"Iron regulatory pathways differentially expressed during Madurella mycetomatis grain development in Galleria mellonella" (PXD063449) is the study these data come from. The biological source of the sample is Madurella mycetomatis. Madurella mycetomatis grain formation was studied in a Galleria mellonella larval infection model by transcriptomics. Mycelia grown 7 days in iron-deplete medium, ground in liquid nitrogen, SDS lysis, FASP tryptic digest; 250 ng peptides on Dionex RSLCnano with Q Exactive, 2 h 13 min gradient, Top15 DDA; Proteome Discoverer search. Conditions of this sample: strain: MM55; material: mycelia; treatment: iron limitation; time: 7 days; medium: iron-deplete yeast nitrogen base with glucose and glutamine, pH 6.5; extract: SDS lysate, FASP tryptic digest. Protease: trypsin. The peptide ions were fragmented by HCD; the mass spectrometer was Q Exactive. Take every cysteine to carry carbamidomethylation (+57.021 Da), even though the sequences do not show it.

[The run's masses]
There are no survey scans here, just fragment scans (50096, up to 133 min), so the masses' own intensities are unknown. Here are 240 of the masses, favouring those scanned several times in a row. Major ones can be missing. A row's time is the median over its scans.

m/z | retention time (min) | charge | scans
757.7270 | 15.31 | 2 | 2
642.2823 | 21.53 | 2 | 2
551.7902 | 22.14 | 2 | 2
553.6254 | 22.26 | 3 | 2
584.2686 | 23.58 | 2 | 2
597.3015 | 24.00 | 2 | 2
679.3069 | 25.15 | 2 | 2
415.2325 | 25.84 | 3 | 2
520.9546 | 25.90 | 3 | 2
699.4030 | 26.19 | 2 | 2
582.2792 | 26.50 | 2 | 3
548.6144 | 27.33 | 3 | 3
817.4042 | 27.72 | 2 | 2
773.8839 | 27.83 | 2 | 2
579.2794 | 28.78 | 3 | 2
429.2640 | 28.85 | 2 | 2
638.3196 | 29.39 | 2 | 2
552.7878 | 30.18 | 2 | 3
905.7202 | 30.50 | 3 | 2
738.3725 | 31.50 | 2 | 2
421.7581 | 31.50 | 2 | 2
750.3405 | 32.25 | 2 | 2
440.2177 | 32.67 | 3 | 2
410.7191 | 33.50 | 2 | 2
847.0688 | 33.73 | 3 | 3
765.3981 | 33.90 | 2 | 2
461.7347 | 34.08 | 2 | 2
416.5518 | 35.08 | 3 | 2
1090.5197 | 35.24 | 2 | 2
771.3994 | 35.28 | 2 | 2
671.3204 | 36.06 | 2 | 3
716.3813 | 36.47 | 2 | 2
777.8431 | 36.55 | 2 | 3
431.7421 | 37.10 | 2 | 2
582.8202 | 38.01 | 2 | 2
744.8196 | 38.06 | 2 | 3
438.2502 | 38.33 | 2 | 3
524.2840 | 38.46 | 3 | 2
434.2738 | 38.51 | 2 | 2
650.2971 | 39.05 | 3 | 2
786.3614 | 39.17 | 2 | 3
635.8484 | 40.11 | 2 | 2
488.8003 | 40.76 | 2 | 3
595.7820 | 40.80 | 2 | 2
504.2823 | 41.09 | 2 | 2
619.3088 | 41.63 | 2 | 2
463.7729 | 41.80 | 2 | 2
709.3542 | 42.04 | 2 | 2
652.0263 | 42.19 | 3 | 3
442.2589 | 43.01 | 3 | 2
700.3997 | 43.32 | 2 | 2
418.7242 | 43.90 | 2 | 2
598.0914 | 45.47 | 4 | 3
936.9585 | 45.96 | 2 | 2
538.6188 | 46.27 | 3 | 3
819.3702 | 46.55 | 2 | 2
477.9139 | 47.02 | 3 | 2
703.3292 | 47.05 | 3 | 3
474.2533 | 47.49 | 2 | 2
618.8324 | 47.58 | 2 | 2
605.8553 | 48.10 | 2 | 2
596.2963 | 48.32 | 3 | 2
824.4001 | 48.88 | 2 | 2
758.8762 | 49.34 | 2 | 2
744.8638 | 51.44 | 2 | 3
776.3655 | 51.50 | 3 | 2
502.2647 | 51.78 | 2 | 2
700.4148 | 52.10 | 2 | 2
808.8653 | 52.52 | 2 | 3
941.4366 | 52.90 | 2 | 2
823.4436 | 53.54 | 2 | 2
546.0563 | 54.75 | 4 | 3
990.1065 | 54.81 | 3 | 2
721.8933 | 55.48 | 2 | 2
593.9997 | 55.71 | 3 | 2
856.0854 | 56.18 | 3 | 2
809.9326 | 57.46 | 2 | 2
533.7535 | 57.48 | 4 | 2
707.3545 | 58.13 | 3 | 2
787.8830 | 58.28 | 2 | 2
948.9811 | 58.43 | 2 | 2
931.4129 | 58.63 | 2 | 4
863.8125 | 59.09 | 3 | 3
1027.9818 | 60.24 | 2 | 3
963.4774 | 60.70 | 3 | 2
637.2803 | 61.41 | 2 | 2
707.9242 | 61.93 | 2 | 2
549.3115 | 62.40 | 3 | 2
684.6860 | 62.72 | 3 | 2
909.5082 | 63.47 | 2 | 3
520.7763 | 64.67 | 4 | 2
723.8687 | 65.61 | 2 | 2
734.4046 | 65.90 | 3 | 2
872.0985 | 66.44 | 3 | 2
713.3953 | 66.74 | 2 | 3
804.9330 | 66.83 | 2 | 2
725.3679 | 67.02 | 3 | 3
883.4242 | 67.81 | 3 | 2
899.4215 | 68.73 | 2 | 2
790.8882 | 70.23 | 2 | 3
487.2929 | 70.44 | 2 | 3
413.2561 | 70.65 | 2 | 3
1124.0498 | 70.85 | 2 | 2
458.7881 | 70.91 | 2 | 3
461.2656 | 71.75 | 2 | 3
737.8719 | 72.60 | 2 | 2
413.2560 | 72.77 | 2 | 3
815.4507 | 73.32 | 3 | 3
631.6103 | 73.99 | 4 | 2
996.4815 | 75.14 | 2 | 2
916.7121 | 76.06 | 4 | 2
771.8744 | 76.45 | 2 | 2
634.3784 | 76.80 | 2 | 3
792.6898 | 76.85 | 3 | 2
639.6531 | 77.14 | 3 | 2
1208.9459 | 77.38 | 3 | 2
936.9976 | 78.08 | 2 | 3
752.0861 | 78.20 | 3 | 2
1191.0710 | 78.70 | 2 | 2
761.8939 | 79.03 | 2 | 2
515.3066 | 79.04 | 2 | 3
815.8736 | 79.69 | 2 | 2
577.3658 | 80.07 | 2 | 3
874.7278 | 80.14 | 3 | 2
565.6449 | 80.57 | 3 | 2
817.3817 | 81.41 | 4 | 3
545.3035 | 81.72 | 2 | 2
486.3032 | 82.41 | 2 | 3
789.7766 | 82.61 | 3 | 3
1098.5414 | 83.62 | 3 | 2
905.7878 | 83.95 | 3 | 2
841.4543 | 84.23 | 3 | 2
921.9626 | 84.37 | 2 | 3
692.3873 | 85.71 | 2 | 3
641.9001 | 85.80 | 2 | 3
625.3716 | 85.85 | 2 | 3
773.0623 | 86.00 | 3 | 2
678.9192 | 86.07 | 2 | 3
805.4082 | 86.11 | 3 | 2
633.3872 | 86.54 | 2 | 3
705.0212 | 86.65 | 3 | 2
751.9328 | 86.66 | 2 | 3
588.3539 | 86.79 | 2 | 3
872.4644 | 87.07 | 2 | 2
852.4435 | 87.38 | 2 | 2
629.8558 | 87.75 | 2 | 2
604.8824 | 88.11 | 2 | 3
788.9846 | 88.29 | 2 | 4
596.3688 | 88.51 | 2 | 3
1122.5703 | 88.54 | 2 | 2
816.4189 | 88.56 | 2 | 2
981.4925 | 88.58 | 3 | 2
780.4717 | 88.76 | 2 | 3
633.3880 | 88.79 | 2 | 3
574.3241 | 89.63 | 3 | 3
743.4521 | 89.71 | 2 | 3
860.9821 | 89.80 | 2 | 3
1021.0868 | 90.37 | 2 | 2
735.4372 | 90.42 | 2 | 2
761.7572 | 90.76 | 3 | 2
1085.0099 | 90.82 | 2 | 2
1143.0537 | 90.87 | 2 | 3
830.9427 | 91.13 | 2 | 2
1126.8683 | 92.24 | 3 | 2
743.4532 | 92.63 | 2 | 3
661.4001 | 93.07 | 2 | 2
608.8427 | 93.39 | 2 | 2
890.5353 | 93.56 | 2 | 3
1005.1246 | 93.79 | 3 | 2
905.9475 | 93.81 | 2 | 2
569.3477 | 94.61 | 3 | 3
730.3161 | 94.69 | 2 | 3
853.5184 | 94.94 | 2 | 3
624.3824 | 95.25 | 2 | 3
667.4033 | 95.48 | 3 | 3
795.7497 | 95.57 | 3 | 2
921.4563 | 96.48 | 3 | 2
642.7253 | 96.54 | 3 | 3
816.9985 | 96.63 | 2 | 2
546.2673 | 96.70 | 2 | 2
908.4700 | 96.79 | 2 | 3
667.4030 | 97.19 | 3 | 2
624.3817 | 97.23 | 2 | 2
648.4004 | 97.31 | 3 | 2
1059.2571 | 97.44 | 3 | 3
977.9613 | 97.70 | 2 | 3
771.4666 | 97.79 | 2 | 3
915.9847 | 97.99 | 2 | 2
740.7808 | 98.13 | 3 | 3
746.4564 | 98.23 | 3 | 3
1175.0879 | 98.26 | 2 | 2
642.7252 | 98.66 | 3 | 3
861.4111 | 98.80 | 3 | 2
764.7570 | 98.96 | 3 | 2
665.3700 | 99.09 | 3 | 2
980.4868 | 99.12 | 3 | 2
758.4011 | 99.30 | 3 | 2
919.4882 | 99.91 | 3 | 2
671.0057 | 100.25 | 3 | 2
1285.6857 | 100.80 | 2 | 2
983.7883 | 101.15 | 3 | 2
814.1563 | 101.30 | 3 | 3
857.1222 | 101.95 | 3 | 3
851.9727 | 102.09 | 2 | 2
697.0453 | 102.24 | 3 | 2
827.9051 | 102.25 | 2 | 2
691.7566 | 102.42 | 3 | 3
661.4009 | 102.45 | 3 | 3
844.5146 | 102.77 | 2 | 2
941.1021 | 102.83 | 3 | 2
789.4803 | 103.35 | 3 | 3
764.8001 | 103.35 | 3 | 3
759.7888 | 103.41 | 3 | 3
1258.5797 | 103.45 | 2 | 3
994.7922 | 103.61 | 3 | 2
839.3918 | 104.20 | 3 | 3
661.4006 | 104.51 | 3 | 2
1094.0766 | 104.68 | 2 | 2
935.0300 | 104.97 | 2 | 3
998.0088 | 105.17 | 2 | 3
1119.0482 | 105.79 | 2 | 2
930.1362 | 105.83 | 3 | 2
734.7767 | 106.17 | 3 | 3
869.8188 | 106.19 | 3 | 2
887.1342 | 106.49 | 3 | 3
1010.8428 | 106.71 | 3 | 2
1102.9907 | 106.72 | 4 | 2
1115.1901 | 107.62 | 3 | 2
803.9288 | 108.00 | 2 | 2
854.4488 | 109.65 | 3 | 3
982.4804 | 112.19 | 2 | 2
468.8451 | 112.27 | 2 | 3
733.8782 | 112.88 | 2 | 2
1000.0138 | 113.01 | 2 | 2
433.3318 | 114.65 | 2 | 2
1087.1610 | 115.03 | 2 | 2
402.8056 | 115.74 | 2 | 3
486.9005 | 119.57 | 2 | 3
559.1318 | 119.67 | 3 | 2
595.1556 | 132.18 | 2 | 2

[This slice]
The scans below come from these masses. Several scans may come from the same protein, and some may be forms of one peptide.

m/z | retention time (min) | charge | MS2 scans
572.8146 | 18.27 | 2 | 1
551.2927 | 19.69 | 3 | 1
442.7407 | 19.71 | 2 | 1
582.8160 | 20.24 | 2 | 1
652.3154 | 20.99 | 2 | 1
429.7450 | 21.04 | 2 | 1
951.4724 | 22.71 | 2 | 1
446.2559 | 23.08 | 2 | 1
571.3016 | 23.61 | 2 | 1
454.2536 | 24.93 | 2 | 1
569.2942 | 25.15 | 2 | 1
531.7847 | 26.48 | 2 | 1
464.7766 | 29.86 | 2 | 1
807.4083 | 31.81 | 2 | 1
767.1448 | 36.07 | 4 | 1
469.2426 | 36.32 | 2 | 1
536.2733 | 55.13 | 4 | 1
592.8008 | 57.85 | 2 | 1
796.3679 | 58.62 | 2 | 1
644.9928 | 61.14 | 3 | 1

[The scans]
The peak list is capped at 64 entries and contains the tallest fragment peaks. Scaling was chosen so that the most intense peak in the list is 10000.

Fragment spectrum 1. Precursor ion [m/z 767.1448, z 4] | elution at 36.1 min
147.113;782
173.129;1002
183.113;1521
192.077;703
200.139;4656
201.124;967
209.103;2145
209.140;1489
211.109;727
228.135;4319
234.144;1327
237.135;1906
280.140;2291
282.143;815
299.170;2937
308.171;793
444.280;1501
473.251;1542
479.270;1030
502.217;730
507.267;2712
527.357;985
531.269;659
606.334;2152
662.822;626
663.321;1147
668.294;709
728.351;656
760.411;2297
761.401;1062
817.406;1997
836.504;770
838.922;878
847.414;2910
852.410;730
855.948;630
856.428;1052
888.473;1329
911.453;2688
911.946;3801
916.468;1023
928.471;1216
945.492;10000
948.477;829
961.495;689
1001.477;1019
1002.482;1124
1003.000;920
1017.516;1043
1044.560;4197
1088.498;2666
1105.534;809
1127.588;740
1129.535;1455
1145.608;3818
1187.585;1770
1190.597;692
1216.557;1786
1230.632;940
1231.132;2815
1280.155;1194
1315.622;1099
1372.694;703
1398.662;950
Best candidate: NLAAHVSPAFRVEEGDQVTVGQCRPLSK - 99%
From: Small ribosomal subunit protein uS17 N-terminal domain-containing protein (MMYC01_202868, A0A175W9F2)
Peak annotations:
147.113 → y1
173.129 → internal-VT-CO
183.113 → internal-VT-H2O
200.139 → a2
201.124 → internal-VT
209.103 → internal-AH
209.140 → internal-HV-CO
211.109 → b2-NH3
228.135 → b2
234.144 → y2
237.135 → internal-HV
280.140 → internal-AAH
282.143 → b3-NH3
299.170 → b3
308.171 → internal-AHV
444.280 → y4
473.251 → y8++
479.270 → a5
502.217 → internal-GQCR
507.267 → b5
606.334 → b6
760.411 → y6
761.401 → b14++
847.414 → b16++
888.473 → y7
911.453 → b17++
928.471 → y8-NH3
945.492 → y8
1003.000 → b19-NH3++
1044.560 → y9
1127.588 → y10-H2O
1145.608 → y10
1230.632 → y22++
1280.155 → y23++

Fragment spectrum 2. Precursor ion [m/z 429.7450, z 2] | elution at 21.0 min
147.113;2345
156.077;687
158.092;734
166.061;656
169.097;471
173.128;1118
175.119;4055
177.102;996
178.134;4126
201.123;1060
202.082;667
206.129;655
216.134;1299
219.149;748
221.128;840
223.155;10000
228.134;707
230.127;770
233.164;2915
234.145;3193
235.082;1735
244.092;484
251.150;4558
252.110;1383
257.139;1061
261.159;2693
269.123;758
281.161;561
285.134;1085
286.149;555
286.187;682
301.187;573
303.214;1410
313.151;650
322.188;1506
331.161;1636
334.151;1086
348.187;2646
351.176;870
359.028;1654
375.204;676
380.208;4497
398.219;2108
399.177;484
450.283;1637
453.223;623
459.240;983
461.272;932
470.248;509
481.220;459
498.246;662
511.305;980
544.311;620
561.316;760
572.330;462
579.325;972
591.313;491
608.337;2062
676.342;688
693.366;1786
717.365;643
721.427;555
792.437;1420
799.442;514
Best candidate: HIFLNSK - 99%
From: Small ribosomal subunit protein uS17 N-terminal domain-containing protein (MMYC01_202868, A0A175W9F2)
Peak annotations:
147.113 → y1
202.082 → internal-NS
216.134 → y2-H2O
223.155 → a2
228.134 → internal-LN
233.164 → internal-IF-CO
234.145 → y2
251.150 → b2
261.159 → internal-IF
331.161 → y3-NH3
348.187 → y3
375.204 → internal-FLN
380.208 → b3-H2O
398.219 → b3
461.272 → y4
511.305 → b4
591.313 → y5-NH3
608.337 → y5
721.427 → y6

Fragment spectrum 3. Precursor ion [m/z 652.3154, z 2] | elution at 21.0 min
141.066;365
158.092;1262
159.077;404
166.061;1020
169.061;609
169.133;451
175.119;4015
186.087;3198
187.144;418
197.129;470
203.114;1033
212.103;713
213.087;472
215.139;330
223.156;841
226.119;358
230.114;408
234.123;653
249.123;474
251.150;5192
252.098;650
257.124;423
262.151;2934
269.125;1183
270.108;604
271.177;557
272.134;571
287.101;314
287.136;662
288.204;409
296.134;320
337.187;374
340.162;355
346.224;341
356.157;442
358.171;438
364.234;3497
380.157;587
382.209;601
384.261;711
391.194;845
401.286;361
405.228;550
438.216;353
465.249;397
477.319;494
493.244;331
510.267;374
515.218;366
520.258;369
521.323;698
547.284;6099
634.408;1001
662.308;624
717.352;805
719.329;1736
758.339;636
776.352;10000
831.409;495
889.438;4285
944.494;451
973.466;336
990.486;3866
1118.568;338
Best candidate: GAGQTLGGDGVESR - 99%
From: UBX domain-containing protein 1 (MMYC01_208830, A0A175VRE8)
Peak annotations:
158.092 → a3
175.119 → y1
186.087 → b3
187.144 → internal-TL-CO
197.129 → internal-TL-H2O
212.103 → internal-QT-H2O
215.139 → internal-TL
230.114 → internal-QT
257.124 → internal-AGQ
262.151 → y2
269.125 → internal-GQT-H2O
287.101 → internal-GGDG
287.136 → internal-GQT
296.134 → b4-H2O
358.171 → internal-AGQT
391.194 → y3
510.267 → b6-H2O
547.284 → y5
662.308 → y6
719.329 → y7
758.339 → y8-H2O
776.352 → y8
889.438 → y9
973.466 → y10-NH3
990.486 → y10

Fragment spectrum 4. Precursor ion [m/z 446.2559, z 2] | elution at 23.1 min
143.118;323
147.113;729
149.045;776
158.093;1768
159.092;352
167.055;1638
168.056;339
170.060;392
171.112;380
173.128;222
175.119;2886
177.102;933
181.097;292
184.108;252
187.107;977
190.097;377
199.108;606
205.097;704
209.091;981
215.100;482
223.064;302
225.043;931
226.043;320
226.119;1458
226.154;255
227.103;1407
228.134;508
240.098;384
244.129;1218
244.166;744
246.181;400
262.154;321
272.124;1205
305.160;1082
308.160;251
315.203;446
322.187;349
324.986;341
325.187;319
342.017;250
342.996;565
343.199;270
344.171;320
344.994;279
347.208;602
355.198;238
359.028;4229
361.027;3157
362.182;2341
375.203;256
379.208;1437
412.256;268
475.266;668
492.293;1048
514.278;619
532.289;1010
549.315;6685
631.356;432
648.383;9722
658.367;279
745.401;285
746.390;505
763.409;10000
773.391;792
Best candidate: KDVGLGFR - 99%
From: Small ribosomal subunit protein uS17 N-terminal domain-containing protein (MMYC01_202868, A0A175W9F2)
Peak annotations:
143.118 → internal-GL-CO
158.093 → y1-NH3
171.112 → internal-GL
175.119 → y1
177.102 → internal-GF-CO
205.097 → internal-GF
226.119 → b2-H2O
227.103 → b2-NH3
228.134 → internal-GLG
244.129 → b2
272.124 → internal-DVG
305.160 → y2-NH3
315.203 → a3
322.187 → y2
325.187 → b3-H2O
343.199 → b3
362.182 → y3-NH3
375.203 → internal-GLGF
379.208 → y3
475.266 → y4-NH3
492.293 → y4
532.289 → y5-NH3
549.315 → y5
631.356 → y6-NH3
648.383 → y6
745.401 → y7-H2O
746.390 → y7-NH3
763.409 → y7

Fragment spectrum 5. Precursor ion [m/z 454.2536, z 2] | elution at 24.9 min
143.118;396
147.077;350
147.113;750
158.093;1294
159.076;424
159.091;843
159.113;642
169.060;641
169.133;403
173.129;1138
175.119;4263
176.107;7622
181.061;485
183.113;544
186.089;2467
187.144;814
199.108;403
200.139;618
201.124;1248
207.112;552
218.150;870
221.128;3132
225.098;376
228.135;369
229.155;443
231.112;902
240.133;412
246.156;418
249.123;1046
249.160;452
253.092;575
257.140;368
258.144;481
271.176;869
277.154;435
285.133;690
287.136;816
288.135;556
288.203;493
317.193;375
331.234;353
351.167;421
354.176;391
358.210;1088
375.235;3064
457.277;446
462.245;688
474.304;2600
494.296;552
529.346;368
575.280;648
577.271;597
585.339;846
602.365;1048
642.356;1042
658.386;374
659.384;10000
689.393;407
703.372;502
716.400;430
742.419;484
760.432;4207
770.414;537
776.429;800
Best candidate: FTGQVSIR - 99%
From: Small ribosomal subunit protein uS17 N-terminal domain-containing protein (MMYC01_202868, A0A175W9F2)
Peak annotations:
158.093 → y1-NH3
159.076 → internal-TG
173.129 → internal-SI-CO
175.119 → y1
183.113 → internal-SI-H2O
186.089 → internal-GQ
200.139 → internal-QV-CO
201.124 → internal-SI
221.128 → a2
228.135 → internal-QV
231.112 → b2-H2O
249.123 → b2
271.176 → y2-NH3
287.136 → internal-TGQ
288.135 → b3-H2O
288.203 → y2
358.210 → y3-NH3
375.235 → y3
457.277 → y4-NH3
474.304 → y4
585.339 → y5-NH3
602.365 → y5
642.356 → y6-NH3
659.384 → y6
742.419 → y7-H2O
760.432 → y7

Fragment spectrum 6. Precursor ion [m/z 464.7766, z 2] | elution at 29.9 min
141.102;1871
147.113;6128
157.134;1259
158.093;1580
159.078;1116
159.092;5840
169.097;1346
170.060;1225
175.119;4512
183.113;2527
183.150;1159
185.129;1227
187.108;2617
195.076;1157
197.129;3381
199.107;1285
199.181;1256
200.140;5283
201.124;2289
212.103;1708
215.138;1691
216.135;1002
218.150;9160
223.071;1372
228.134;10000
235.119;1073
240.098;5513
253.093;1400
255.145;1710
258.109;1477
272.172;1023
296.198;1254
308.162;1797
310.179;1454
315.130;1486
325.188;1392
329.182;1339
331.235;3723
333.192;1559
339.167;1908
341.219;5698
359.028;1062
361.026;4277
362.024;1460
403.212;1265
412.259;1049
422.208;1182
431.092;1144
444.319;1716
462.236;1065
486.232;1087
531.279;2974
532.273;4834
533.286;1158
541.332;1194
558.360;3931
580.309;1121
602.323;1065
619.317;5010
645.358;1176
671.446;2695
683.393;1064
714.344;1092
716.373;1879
Best candidate: EQINLIAK - 95%
From: NTF2-like protein (MMYC01_207825, A0A175VTT6)
Peak annotations:
147.113 → y1
200.140 → y2-H2O
201.124 → y2-NH3
218.150 → y2
240.098 → b2-H2O
258.109 → b2
331.235 → y3
341.219 → internal-INL
412.259 → internal-NLIA
444.319 → y4
541.332 → y5-NH3
558.360 → y5
580.309 → b5-H2O
671.446 → y6

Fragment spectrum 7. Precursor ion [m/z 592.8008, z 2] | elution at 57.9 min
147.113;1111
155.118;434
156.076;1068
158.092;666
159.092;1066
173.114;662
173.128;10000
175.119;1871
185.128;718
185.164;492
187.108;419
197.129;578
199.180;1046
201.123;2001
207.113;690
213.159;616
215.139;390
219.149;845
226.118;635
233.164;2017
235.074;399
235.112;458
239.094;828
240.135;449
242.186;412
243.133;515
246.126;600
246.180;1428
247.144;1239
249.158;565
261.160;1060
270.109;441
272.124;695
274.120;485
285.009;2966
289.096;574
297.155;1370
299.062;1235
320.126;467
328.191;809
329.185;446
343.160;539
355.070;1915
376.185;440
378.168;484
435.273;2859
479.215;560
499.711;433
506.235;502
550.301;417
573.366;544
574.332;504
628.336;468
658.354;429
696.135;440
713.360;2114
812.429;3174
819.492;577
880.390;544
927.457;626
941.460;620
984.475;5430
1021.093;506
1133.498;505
Best candidate: TVGDVYDFIR - 99%
From: UBX domain-containing protein 1 (MMYC01_208830, A0A175VRE8)
Peak annotations:
158.092 → y1-NH3
173.128 → a2
175.119 → y1
201.123 → b2
233.164 → internal-FI-CO
240.135 → b3-H2O
261.160 → internal-FI
272.124 → internal-VGD
376.185 → internal-DFI
378.168 → internal-DVY
435.273 → y3
550.301 → y4
713.360 → y5
812.429 → y6
927.457 → y7
984.475 → y8

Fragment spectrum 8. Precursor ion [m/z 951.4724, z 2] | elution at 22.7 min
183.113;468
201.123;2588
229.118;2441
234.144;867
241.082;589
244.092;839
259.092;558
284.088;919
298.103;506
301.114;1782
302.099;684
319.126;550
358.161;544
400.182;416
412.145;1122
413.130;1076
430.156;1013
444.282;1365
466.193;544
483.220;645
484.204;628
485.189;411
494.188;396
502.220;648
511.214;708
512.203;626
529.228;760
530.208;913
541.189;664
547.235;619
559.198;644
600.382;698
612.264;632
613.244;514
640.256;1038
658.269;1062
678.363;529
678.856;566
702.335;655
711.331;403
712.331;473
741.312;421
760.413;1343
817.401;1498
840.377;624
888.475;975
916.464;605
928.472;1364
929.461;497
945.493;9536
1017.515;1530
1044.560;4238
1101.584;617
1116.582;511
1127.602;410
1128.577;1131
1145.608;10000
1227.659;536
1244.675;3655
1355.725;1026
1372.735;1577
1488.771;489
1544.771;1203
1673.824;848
Compared with scan 1, this peptide measures about 1163.62 Da lighter. The peaks in common include that scan's y2, y4, y6, y7, y8, y9 and y10.
Best candidate: VEEGDQVTVGQCRPLSK - 99%
From: Small ribosomal subunit protein uS17 N-terminal domain-containing protein (MMYC01_202868, A0A175W9F2)
Peak annotations:
201.123 → a2
229.118 → b2
234.144 → y2
241.082 → internal-EE-H2O
244.092 → internal-DQ
259.092 → internal-EE
284.088 → internal-EGD-H2O
301.114 → internal-GDQ
302.099 → internal-EGD
358.161 → b3
400.182 → internal-GDQV
430.156 → internal-EGDQ
444.282 → y4
502.220 → internal-GQCR
512.203 → b5-H2O
530.208 → b5
600.382 → y5
640.256 → b6-H2O
658.269 → b6
678.363 → y12-NH3++
760.413 → y6
840.377 → b8-H2O
888.475 → y7
928.472 → y8-NH3
945.493 → y8
1044.560 → y9
1127.602 → y10-H2O
1128.577 → y10-NH3
1145.608 → y10
1227.659 → y11-NH3
1244.675 → y11
1372.735 → y12
1544.771 → y14
1673.824 → y15

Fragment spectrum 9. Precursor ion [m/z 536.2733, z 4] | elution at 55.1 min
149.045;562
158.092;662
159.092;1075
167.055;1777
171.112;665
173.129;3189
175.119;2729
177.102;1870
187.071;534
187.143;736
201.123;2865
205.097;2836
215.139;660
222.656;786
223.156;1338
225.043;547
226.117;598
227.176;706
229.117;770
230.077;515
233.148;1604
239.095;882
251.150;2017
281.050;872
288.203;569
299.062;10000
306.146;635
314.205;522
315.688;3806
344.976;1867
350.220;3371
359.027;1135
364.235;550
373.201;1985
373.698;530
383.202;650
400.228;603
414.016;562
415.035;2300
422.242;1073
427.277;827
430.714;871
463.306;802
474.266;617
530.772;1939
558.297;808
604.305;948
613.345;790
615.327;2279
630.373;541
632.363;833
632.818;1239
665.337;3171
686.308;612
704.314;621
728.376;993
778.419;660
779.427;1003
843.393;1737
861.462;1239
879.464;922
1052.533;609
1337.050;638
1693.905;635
Best candidate: VLHIWNDGFSIDDGELRR - 99%
From: UBX domain-containing protein 1 (MMYC01_208830, A0A175VRE8)
Peak annotations:
158.092 → y1-NH3
159.092 → W immonium
175.119 → y1
222.656 → y3++
315.688 → y5++
350.220 → b3
364.235 → internal-LHI
373.201 → y6++
373.698 → b6-NH3++
427.277 → y3-NH3
430.714 → y7++
463.306 → b4
530.772 → y9++
604.305 → y10++
613.345 → y5-NH3
630.373 → y5
632.818 → y11++
728.376 → y6-NH3
843.393 → y7-NH3

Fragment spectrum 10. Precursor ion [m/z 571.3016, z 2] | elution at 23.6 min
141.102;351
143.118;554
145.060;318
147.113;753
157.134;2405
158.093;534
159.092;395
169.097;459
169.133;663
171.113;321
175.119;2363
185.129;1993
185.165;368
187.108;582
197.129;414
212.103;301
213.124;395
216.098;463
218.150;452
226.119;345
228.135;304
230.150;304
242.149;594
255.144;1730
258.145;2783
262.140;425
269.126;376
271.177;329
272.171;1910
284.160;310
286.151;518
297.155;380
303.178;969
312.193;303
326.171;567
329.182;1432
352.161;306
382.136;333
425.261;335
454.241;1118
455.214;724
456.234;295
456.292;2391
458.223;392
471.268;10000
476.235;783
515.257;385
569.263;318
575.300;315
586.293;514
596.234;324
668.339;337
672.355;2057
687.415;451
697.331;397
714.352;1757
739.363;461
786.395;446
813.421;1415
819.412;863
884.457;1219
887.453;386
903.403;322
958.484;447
Best candidate: SGLAVQDPAQR - 99%
From: UBX domain-containing protein 1 (MMYC01_208830, A0A175VRE8)
Peak annotations:
141.102 → internal-PA-CO
143.118 → internal-GL-CO
145.060 → b2
157.134 → internal-LA-CO
158.093 → y1-NH3
169.097 → internal-PA
171.113 → internal-GL
175.119 → y1
185.129 → internal-LA
228.135 → internal-VQ
230.150 → a3
242.149 → internal-GLA
258.145 → b3
286.151 → y2-NH3
297.155 → internal-PAQ
303.178 → y2
329.182 → b4
454.241 → y4-NH3
471.268 → y4
569.263 → y5-NH3
586.293 → y5
697.331 → y6-NH3
714.352 → y6
813.421 → y7
884.457 → y8

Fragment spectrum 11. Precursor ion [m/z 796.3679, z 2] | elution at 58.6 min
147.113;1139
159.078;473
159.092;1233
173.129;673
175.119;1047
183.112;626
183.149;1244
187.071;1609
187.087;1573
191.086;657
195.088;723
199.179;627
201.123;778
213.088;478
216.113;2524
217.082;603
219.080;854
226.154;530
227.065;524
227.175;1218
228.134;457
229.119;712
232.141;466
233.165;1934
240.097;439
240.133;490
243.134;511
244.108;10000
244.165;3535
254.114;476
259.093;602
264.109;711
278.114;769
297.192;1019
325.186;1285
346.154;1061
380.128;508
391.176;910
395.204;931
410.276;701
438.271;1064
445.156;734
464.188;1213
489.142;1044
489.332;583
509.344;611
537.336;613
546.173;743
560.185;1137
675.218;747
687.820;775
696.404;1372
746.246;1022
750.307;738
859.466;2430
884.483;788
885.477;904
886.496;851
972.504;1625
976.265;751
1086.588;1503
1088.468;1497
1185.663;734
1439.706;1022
Best candidate: GWFIGEDDEEAVPK - 75%; or none of these - 25%
From: NTF2-like protein (MMYC01_207825, A0A175VTT6), if the peptide is right
Peak annotations:
147.113 → y1
159.092 → W immonium
216.113 → a2
226.154 → y2-H2O
244.108 → b2
244.165 → y2
391.176 → b3
445.156 → internal-DEEA
489.142 → internal-EDDE
1088.468 → y10

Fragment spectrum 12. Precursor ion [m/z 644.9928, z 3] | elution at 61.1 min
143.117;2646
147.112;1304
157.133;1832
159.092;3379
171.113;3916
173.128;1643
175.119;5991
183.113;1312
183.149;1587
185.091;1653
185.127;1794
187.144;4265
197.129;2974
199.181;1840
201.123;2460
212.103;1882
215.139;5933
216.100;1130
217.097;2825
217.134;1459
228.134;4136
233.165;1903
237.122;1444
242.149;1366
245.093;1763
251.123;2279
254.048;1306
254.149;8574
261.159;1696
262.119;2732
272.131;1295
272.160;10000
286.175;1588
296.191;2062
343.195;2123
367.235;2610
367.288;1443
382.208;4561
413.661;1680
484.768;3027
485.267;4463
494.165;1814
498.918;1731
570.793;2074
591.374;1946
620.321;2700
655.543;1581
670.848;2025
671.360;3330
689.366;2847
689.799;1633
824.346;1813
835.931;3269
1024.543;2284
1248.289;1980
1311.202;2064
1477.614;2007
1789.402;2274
Best candidate: FNTTQTVGDVYDFIRR with an M+1 precursor - 90%
From: UBX domain-containing protein 1 (MMYC01_208830, A0A175VRE8)
Peak annotations:
175.119 → y1
245.093 → b2-NH3
262.119 → b2
296.191 → y4++
484.768 → y7++
485.267 → y7++ iso1
570.793 → y9++
591.374 → y4
620.321 → y10++
670.848 → y11++
689.366 → y5-NH3
835.931 → y14++

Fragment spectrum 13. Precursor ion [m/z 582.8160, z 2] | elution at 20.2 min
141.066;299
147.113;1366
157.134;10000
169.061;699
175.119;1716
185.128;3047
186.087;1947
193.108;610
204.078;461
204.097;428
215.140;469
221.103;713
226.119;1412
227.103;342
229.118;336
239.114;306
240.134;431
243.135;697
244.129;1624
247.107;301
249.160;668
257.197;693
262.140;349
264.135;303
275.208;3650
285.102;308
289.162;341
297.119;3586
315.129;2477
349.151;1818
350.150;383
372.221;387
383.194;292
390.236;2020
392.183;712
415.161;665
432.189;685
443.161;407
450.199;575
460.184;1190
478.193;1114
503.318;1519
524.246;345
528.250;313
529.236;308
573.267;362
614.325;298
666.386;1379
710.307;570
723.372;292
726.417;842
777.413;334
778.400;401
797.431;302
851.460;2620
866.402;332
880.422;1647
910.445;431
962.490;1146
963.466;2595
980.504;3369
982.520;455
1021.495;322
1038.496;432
Best candidate: AIEGQYIDKK - 99%
From: Small ribosomal subunit protein uS17 N-terminal domain-containing protein (MMYC01_202868, A0A175W9F2)
Peak annotations:
147.113 → y1
157.134 → a2
185.128 → b2
186.087 → internal-GQ
215.140 → internal-IE-CO
229.118 → internal-ID
243.135 → internal-IE
244.129 → internal-DK
257.197 → y2-H2O
275.208 → y2
297.119 → internal-EGQ-H2O
315.129 → internal-EGQ
349.151 → internal-GQY
372.221 → y3-H2O
390.236 → y3
392.183 → internal-YID
478.193 → internal-EGQY
503.318 → y4
666.386 → y5
777.413 → y6-NH3
851.460 → y7
962.490 → y8-H2O
980.504 → y8

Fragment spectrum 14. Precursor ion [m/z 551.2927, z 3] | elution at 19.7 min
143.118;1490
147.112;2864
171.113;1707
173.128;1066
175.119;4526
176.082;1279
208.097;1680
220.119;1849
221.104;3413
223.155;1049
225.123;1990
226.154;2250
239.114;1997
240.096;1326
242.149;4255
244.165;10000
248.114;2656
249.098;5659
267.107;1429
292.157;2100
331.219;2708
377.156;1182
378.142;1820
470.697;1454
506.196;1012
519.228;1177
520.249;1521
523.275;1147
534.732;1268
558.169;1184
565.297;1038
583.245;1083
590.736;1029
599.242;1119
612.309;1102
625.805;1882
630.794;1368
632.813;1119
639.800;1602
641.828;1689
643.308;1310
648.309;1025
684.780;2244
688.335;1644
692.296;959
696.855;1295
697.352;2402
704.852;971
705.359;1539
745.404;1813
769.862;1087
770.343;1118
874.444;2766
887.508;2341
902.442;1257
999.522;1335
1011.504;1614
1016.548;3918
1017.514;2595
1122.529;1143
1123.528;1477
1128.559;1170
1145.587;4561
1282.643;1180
Best candidate: LQQHEENYRPLPK - 90%
From: UBX domain-containing protein 1 (MMYC01_208830, A0A175VRE8)
Peak annotations:
147.112 → y1
225.123 → b2-NH3
226.154 → y2-H2O
242.149 → b2
244.165 → y2
639.800 → b10-NH3++
641.828 → y10++
648.309 → b10++
696.855 → y11-H2O++
697.352 → y11-NH3++
704.852 → b11++
705.359 → b11++ iso1
887.508 → y7
999.522 → y8-NH3
1016.548 → y8
1128.559 → y9-NH3
1145.587 → y9
1282.643 → y10

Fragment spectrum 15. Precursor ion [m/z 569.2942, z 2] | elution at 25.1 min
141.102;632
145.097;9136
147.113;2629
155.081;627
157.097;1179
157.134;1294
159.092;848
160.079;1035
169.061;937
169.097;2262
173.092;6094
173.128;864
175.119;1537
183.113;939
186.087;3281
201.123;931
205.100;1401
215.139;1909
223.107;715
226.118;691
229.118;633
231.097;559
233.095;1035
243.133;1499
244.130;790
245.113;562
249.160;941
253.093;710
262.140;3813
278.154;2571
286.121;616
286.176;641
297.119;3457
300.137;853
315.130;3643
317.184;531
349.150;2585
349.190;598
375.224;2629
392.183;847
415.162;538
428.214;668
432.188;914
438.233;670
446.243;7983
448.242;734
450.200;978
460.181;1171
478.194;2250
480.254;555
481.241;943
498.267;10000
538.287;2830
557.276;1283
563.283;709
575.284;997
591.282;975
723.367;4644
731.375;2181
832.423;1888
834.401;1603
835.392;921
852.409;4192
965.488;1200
Best candidate: TAIEGQYIDK - 99%
From: Small ribosomal subunit protein uS17 N-terminal domain-containing protein (MMYC01_202868, A0A175W9F2)
Peak annotations:
145.097 → a2
147.113 → y1
155.081 → b2-H2O
173.092 → b2
244.130 → y2-H2O
245.113 → y2-NH3
262.140 → y2
286.176 → b3
297.119 → internal-EGQ-H2O
315.130 → internal-EGQ
349.150 → internal-GQY
375.224 → y3
392.183 → internal-YID
428.214 → internal-IEGQ
478.194 → internal-EGQY
538.287 → y4
723.367 → y6
834.401 → y7-H2O
852.409 → y7
965.488 → y8

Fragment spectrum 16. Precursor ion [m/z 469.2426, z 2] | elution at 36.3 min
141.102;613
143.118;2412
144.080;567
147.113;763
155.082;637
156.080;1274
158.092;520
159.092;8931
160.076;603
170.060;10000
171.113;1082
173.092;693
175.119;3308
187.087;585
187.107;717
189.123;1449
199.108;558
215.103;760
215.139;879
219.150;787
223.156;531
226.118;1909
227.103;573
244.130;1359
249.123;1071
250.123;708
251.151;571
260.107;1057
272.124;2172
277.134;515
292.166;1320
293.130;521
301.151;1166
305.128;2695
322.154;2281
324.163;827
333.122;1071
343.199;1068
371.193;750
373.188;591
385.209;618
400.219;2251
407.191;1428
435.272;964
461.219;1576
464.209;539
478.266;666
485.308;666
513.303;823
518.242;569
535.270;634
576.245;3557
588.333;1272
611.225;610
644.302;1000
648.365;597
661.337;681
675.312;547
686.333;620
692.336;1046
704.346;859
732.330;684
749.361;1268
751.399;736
Best candidate: WYKDVGLG - 98%
From: Small ribosomal subunit protein uS17 N-terminal domain-containing protein (MMYC01_202868, A0A175W9F2)
Peak annotations:
159.092 → W immonium
171.113 → y2-H2O
189.123 → y2
272.124 → internal-DVG
322.154 → a2
343.199 → internal-KDV
385.209 → internal-DVGL
400.219 → internal-KDVG
407.191 → internal-YKD
461.219 → b3-NH3
576.245 → b4-NH3
588.333 → y6
675.312 → b5-NH3
692.336 → b5
732.330 → b6-NH3
749.361 → b6
751.399 → y7

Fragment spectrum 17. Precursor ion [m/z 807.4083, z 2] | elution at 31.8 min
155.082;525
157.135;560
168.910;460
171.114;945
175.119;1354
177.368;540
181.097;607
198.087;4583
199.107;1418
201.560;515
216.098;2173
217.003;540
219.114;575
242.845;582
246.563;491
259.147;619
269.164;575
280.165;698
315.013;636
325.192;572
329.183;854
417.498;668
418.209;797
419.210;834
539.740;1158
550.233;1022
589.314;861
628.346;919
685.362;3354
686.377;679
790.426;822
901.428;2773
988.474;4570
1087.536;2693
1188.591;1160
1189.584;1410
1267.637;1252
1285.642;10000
Best candidate: GSAIPTVSSEGPVQER - 99%
From: UBX domain-containing protein 1 (MMYC01_208830, A0A175VRE8)
Peak annotations:
155.082 → internal-GP
171.114 → internal-PT-CO
175.119 → y1
181.097 → internal-PT-H2O
198.087 → b3-H2O
199.107 → internal-PT
216.098 → b3
329.183 → b4
628.346 → y5
685.362 → y6
901.428 → y8
988.474 → y9
1087.536 → y10
1188.591 → y11
1189.584 → y11 iso1
1267.637 → y12-H2O
1285.642 → y12

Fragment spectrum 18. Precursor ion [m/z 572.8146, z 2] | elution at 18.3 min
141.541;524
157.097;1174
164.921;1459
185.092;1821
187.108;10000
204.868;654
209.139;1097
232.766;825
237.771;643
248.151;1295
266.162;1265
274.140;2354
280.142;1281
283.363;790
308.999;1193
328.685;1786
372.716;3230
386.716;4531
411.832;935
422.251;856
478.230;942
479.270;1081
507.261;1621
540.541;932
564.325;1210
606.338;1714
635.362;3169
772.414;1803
Best candidate: HKNLAAHVSPA - 99%
From: Small ribosomal subunit protein uS17 N-terminal domain-containing protein (MMYC01_202868, A0A175W9F2)
Peak annotations:
157.097 → internal-SP-CO
185.092 → internal-SP
187.108 → y2
248.151 → b2-H2O
266.162 → b2
274.140 → y3
280.142 → internal-AAH
386.716 → b7++
564.325 → b5
635.362 → b6
772.414 → b7

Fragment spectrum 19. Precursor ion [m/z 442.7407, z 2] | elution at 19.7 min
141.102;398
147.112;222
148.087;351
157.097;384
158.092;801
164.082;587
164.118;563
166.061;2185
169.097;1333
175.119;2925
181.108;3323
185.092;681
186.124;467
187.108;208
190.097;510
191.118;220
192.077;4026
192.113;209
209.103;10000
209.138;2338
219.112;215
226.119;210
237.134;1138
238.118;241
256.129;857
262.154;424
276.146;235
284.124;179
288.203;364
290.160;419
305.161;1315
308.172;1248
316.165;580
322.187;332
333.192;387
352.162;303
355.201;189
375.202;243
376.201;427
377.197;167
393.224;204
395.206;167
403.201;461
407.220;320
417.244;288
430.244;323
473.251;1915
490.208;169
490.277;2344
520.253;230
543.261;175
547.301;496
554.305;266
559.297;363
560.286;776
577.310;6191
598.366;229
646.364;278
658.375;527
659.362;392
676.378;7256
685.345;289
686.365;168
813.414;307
Best candidate: AHVSPAFR - 99%
From: Small ribosomal subunit protein uS17 N-terminal domain-containing protein (MMYC01_202868, A0A175W9F2)
Peak annotations:
141.102 → internal-PA-CO
157.097 → internal-SP-CO
158.092 → y1-NH3
169.097 → internal-PA
175.119 → y1
181.108 → a2
185.092 → internal-SP
187.108 → internal-VS
191.118 → internal-AF-CO
209.103 → b2
209.138 → internal-HV-CO
219.112 → internal-AF
237.134 → internal-HV
238.118 → internal-SPA-H2O
256.129 → internal-SPA
290.160 → b3-H2O
305.161 → y2-NH3
308.172 → b3
316.165 → internal-PAF
322.187 → y2
355.201 → internal-VSPA
376.201 → y3-NH3
377.197 → b4-H2O
393.224 → y3
395.206 → b4
403.201 → internal-SPAF
407.220 → y7++
473.251 → y4-NH3
490.277 → y4
559.297 → y5-H2O
560.286 → y5-NH3
577.310 → y5
676.378 → y6

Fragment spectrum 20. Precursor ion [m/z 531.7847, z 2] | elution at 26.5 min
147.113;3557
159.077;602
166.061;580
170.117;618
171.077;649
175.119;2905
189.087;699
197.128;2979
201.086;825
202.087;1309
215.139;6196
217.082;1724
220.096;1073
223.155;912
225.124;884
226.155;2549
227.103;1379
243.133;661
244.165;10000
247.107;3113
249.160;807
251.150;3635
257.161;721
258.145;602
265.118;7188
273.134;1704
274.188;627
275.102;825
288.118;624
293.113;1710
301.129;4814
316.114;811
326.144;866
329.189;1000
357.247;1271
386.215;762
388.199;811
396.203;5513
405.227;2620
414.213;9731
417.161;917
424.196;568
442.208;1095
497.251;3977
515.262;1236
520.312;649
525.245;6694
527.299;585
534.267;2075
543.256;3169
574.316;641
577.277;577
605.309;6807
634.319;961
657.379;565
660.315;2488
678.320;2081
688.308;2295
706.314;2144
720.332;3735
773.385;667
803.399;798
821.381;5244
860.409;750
Best candidate: EYLHYIPK - 99%
From: Small ribosomal subunit protein uS17 N-terminal domain-containing protein (MMYC01_202868, A0A175W9F2)
Peak annotations:
147.113 → y1
226.155 → y2-H2O
244.165 → y2
265.118 → a2
275.102 → b2-H2O
293.113 → b2
329.189 → y5++
357.247 → y3
414.213 → internal-YLH
515.262 → a4
520.312 → y4
525.245 → b4-H2O
527.299 → internal-LHYI
543.256 → b4
577.277 → internal-YLHY
678.320 → a5
688.308 → b5-H2O
706.314 → b5

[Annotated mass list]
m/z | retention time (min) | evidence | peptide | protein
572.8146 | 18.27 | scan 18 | HKNLAAHVSPA | Small ribosomal subunit protein uS17 N-terminal domain-containing protein (A0A175W9F2)
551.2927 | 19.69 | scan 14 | LQQHEENYRPLPK | UBX domain-containing protein 1 (A0A175VRE8)
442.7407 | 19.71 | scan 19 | AHVSPAFR | Small ribosomal subunit protein uS17 N-terminal domain-containing protein (A0A175W9F2)
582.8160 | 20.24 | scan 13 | AIEGQYIDKK | Small ribosomal subunit protein uS17 N-terminal domain-containing protein (A0A175W9F2)
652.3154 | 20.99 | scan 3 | GAGQTLGGDGVESR | UBX domain-containing protein 1 (A0A175VRE8)
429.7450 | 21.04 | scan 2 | HIFLNSK | Small ribosomal subunit protein uS17 N-terminal domain-containing protein (A0A175W9F2)
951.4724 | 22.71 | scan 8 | VEEGDQVTVGQCRPLSK | Small ribosomal subunit protein uS17 N-terminal domain-containing protein (A0A175W9F2)
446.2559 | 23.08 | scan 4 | KDVGLGFR | Small ribosomal subunit protein uS17 N-terminal domain-containing protein (A0A175W9F2)
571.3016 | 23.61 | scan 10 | SGLAVQDPAQR | UBX domain-containing protein 1 (A0A175VRE8)
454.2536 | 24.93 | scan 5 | FTGQVSIR | Small ribosomal subunit protein uS17 N-terminal domain-containing protein (A0A175W9F2)
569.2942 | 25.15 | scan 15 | TAIEGQYIDK | Small ribosomal subunit protein uS17 N-terminal domain-containing protein (A0A175W9F2)
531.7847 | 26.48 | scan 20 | EYLHYIPK | Small ribosomal subunit protein uS17 N-terminal domain-containing protein (A0A175W9F2)
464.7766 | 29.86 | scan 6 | EQINLIAK | NTF2-like protein (A0A175VTT6)
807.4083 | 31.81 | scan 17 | GSAIPTVSSEGPVQER | UBX domain-containing protein 1 (A0A175VRE8)
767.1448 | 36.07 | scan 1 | NLAAHVSPAFRVEEGDQVTVGQCRPLSK | Small ribosomal subunit protein uS17 N-terminal domain-containing protein (A0A175W9F2)
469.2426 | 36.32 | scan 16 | WYKDVGLG | Small ribosomal subunit protein uS17 N-terminal domain-containing protein (A0A175W9F2)
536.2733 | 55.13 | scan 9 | VLHIWNDGFSIDDGELRR | UBX domain-containing protein 1 (A0A175VRE8)
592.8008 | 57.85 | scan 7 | TVGDVYDFIR | UBX domain-containing protein 1 (A0A175VRE8)
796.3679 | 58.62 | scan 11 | GWFIGEDDEEAVPK (uncertain) | NTF2-like protein (A0A175VTT6), if the peptide is right
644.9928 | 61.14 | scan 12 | FNTTQTVGDVYDFIRR with an M+1 precursor | UBX domain-containing protein 1 (A0A175VRE8)

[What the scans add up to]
- Scans 1, 2, 4, 5, 8, 13, 15, 16, 18, 19 and 20: 11 peptides of Small ribosomal subunit protein uS17 N-terminal domain-containing protein (MMYC01_202868, A0A175W9F2). These scans cover residues 18-24, 39-48, 52-62, 65-72, 94-101 and 109-138 of its 161 residues.
- Scans 3, 7, 9, 10, 12, 14 and 17: 7 peptides of UBX domain-containing protein 1 (MMYC01_208830, A0A175VRE8). These scans cover residues 134-144, 180-193, 200-233, 268-280 and 349-364 of its 409 residues.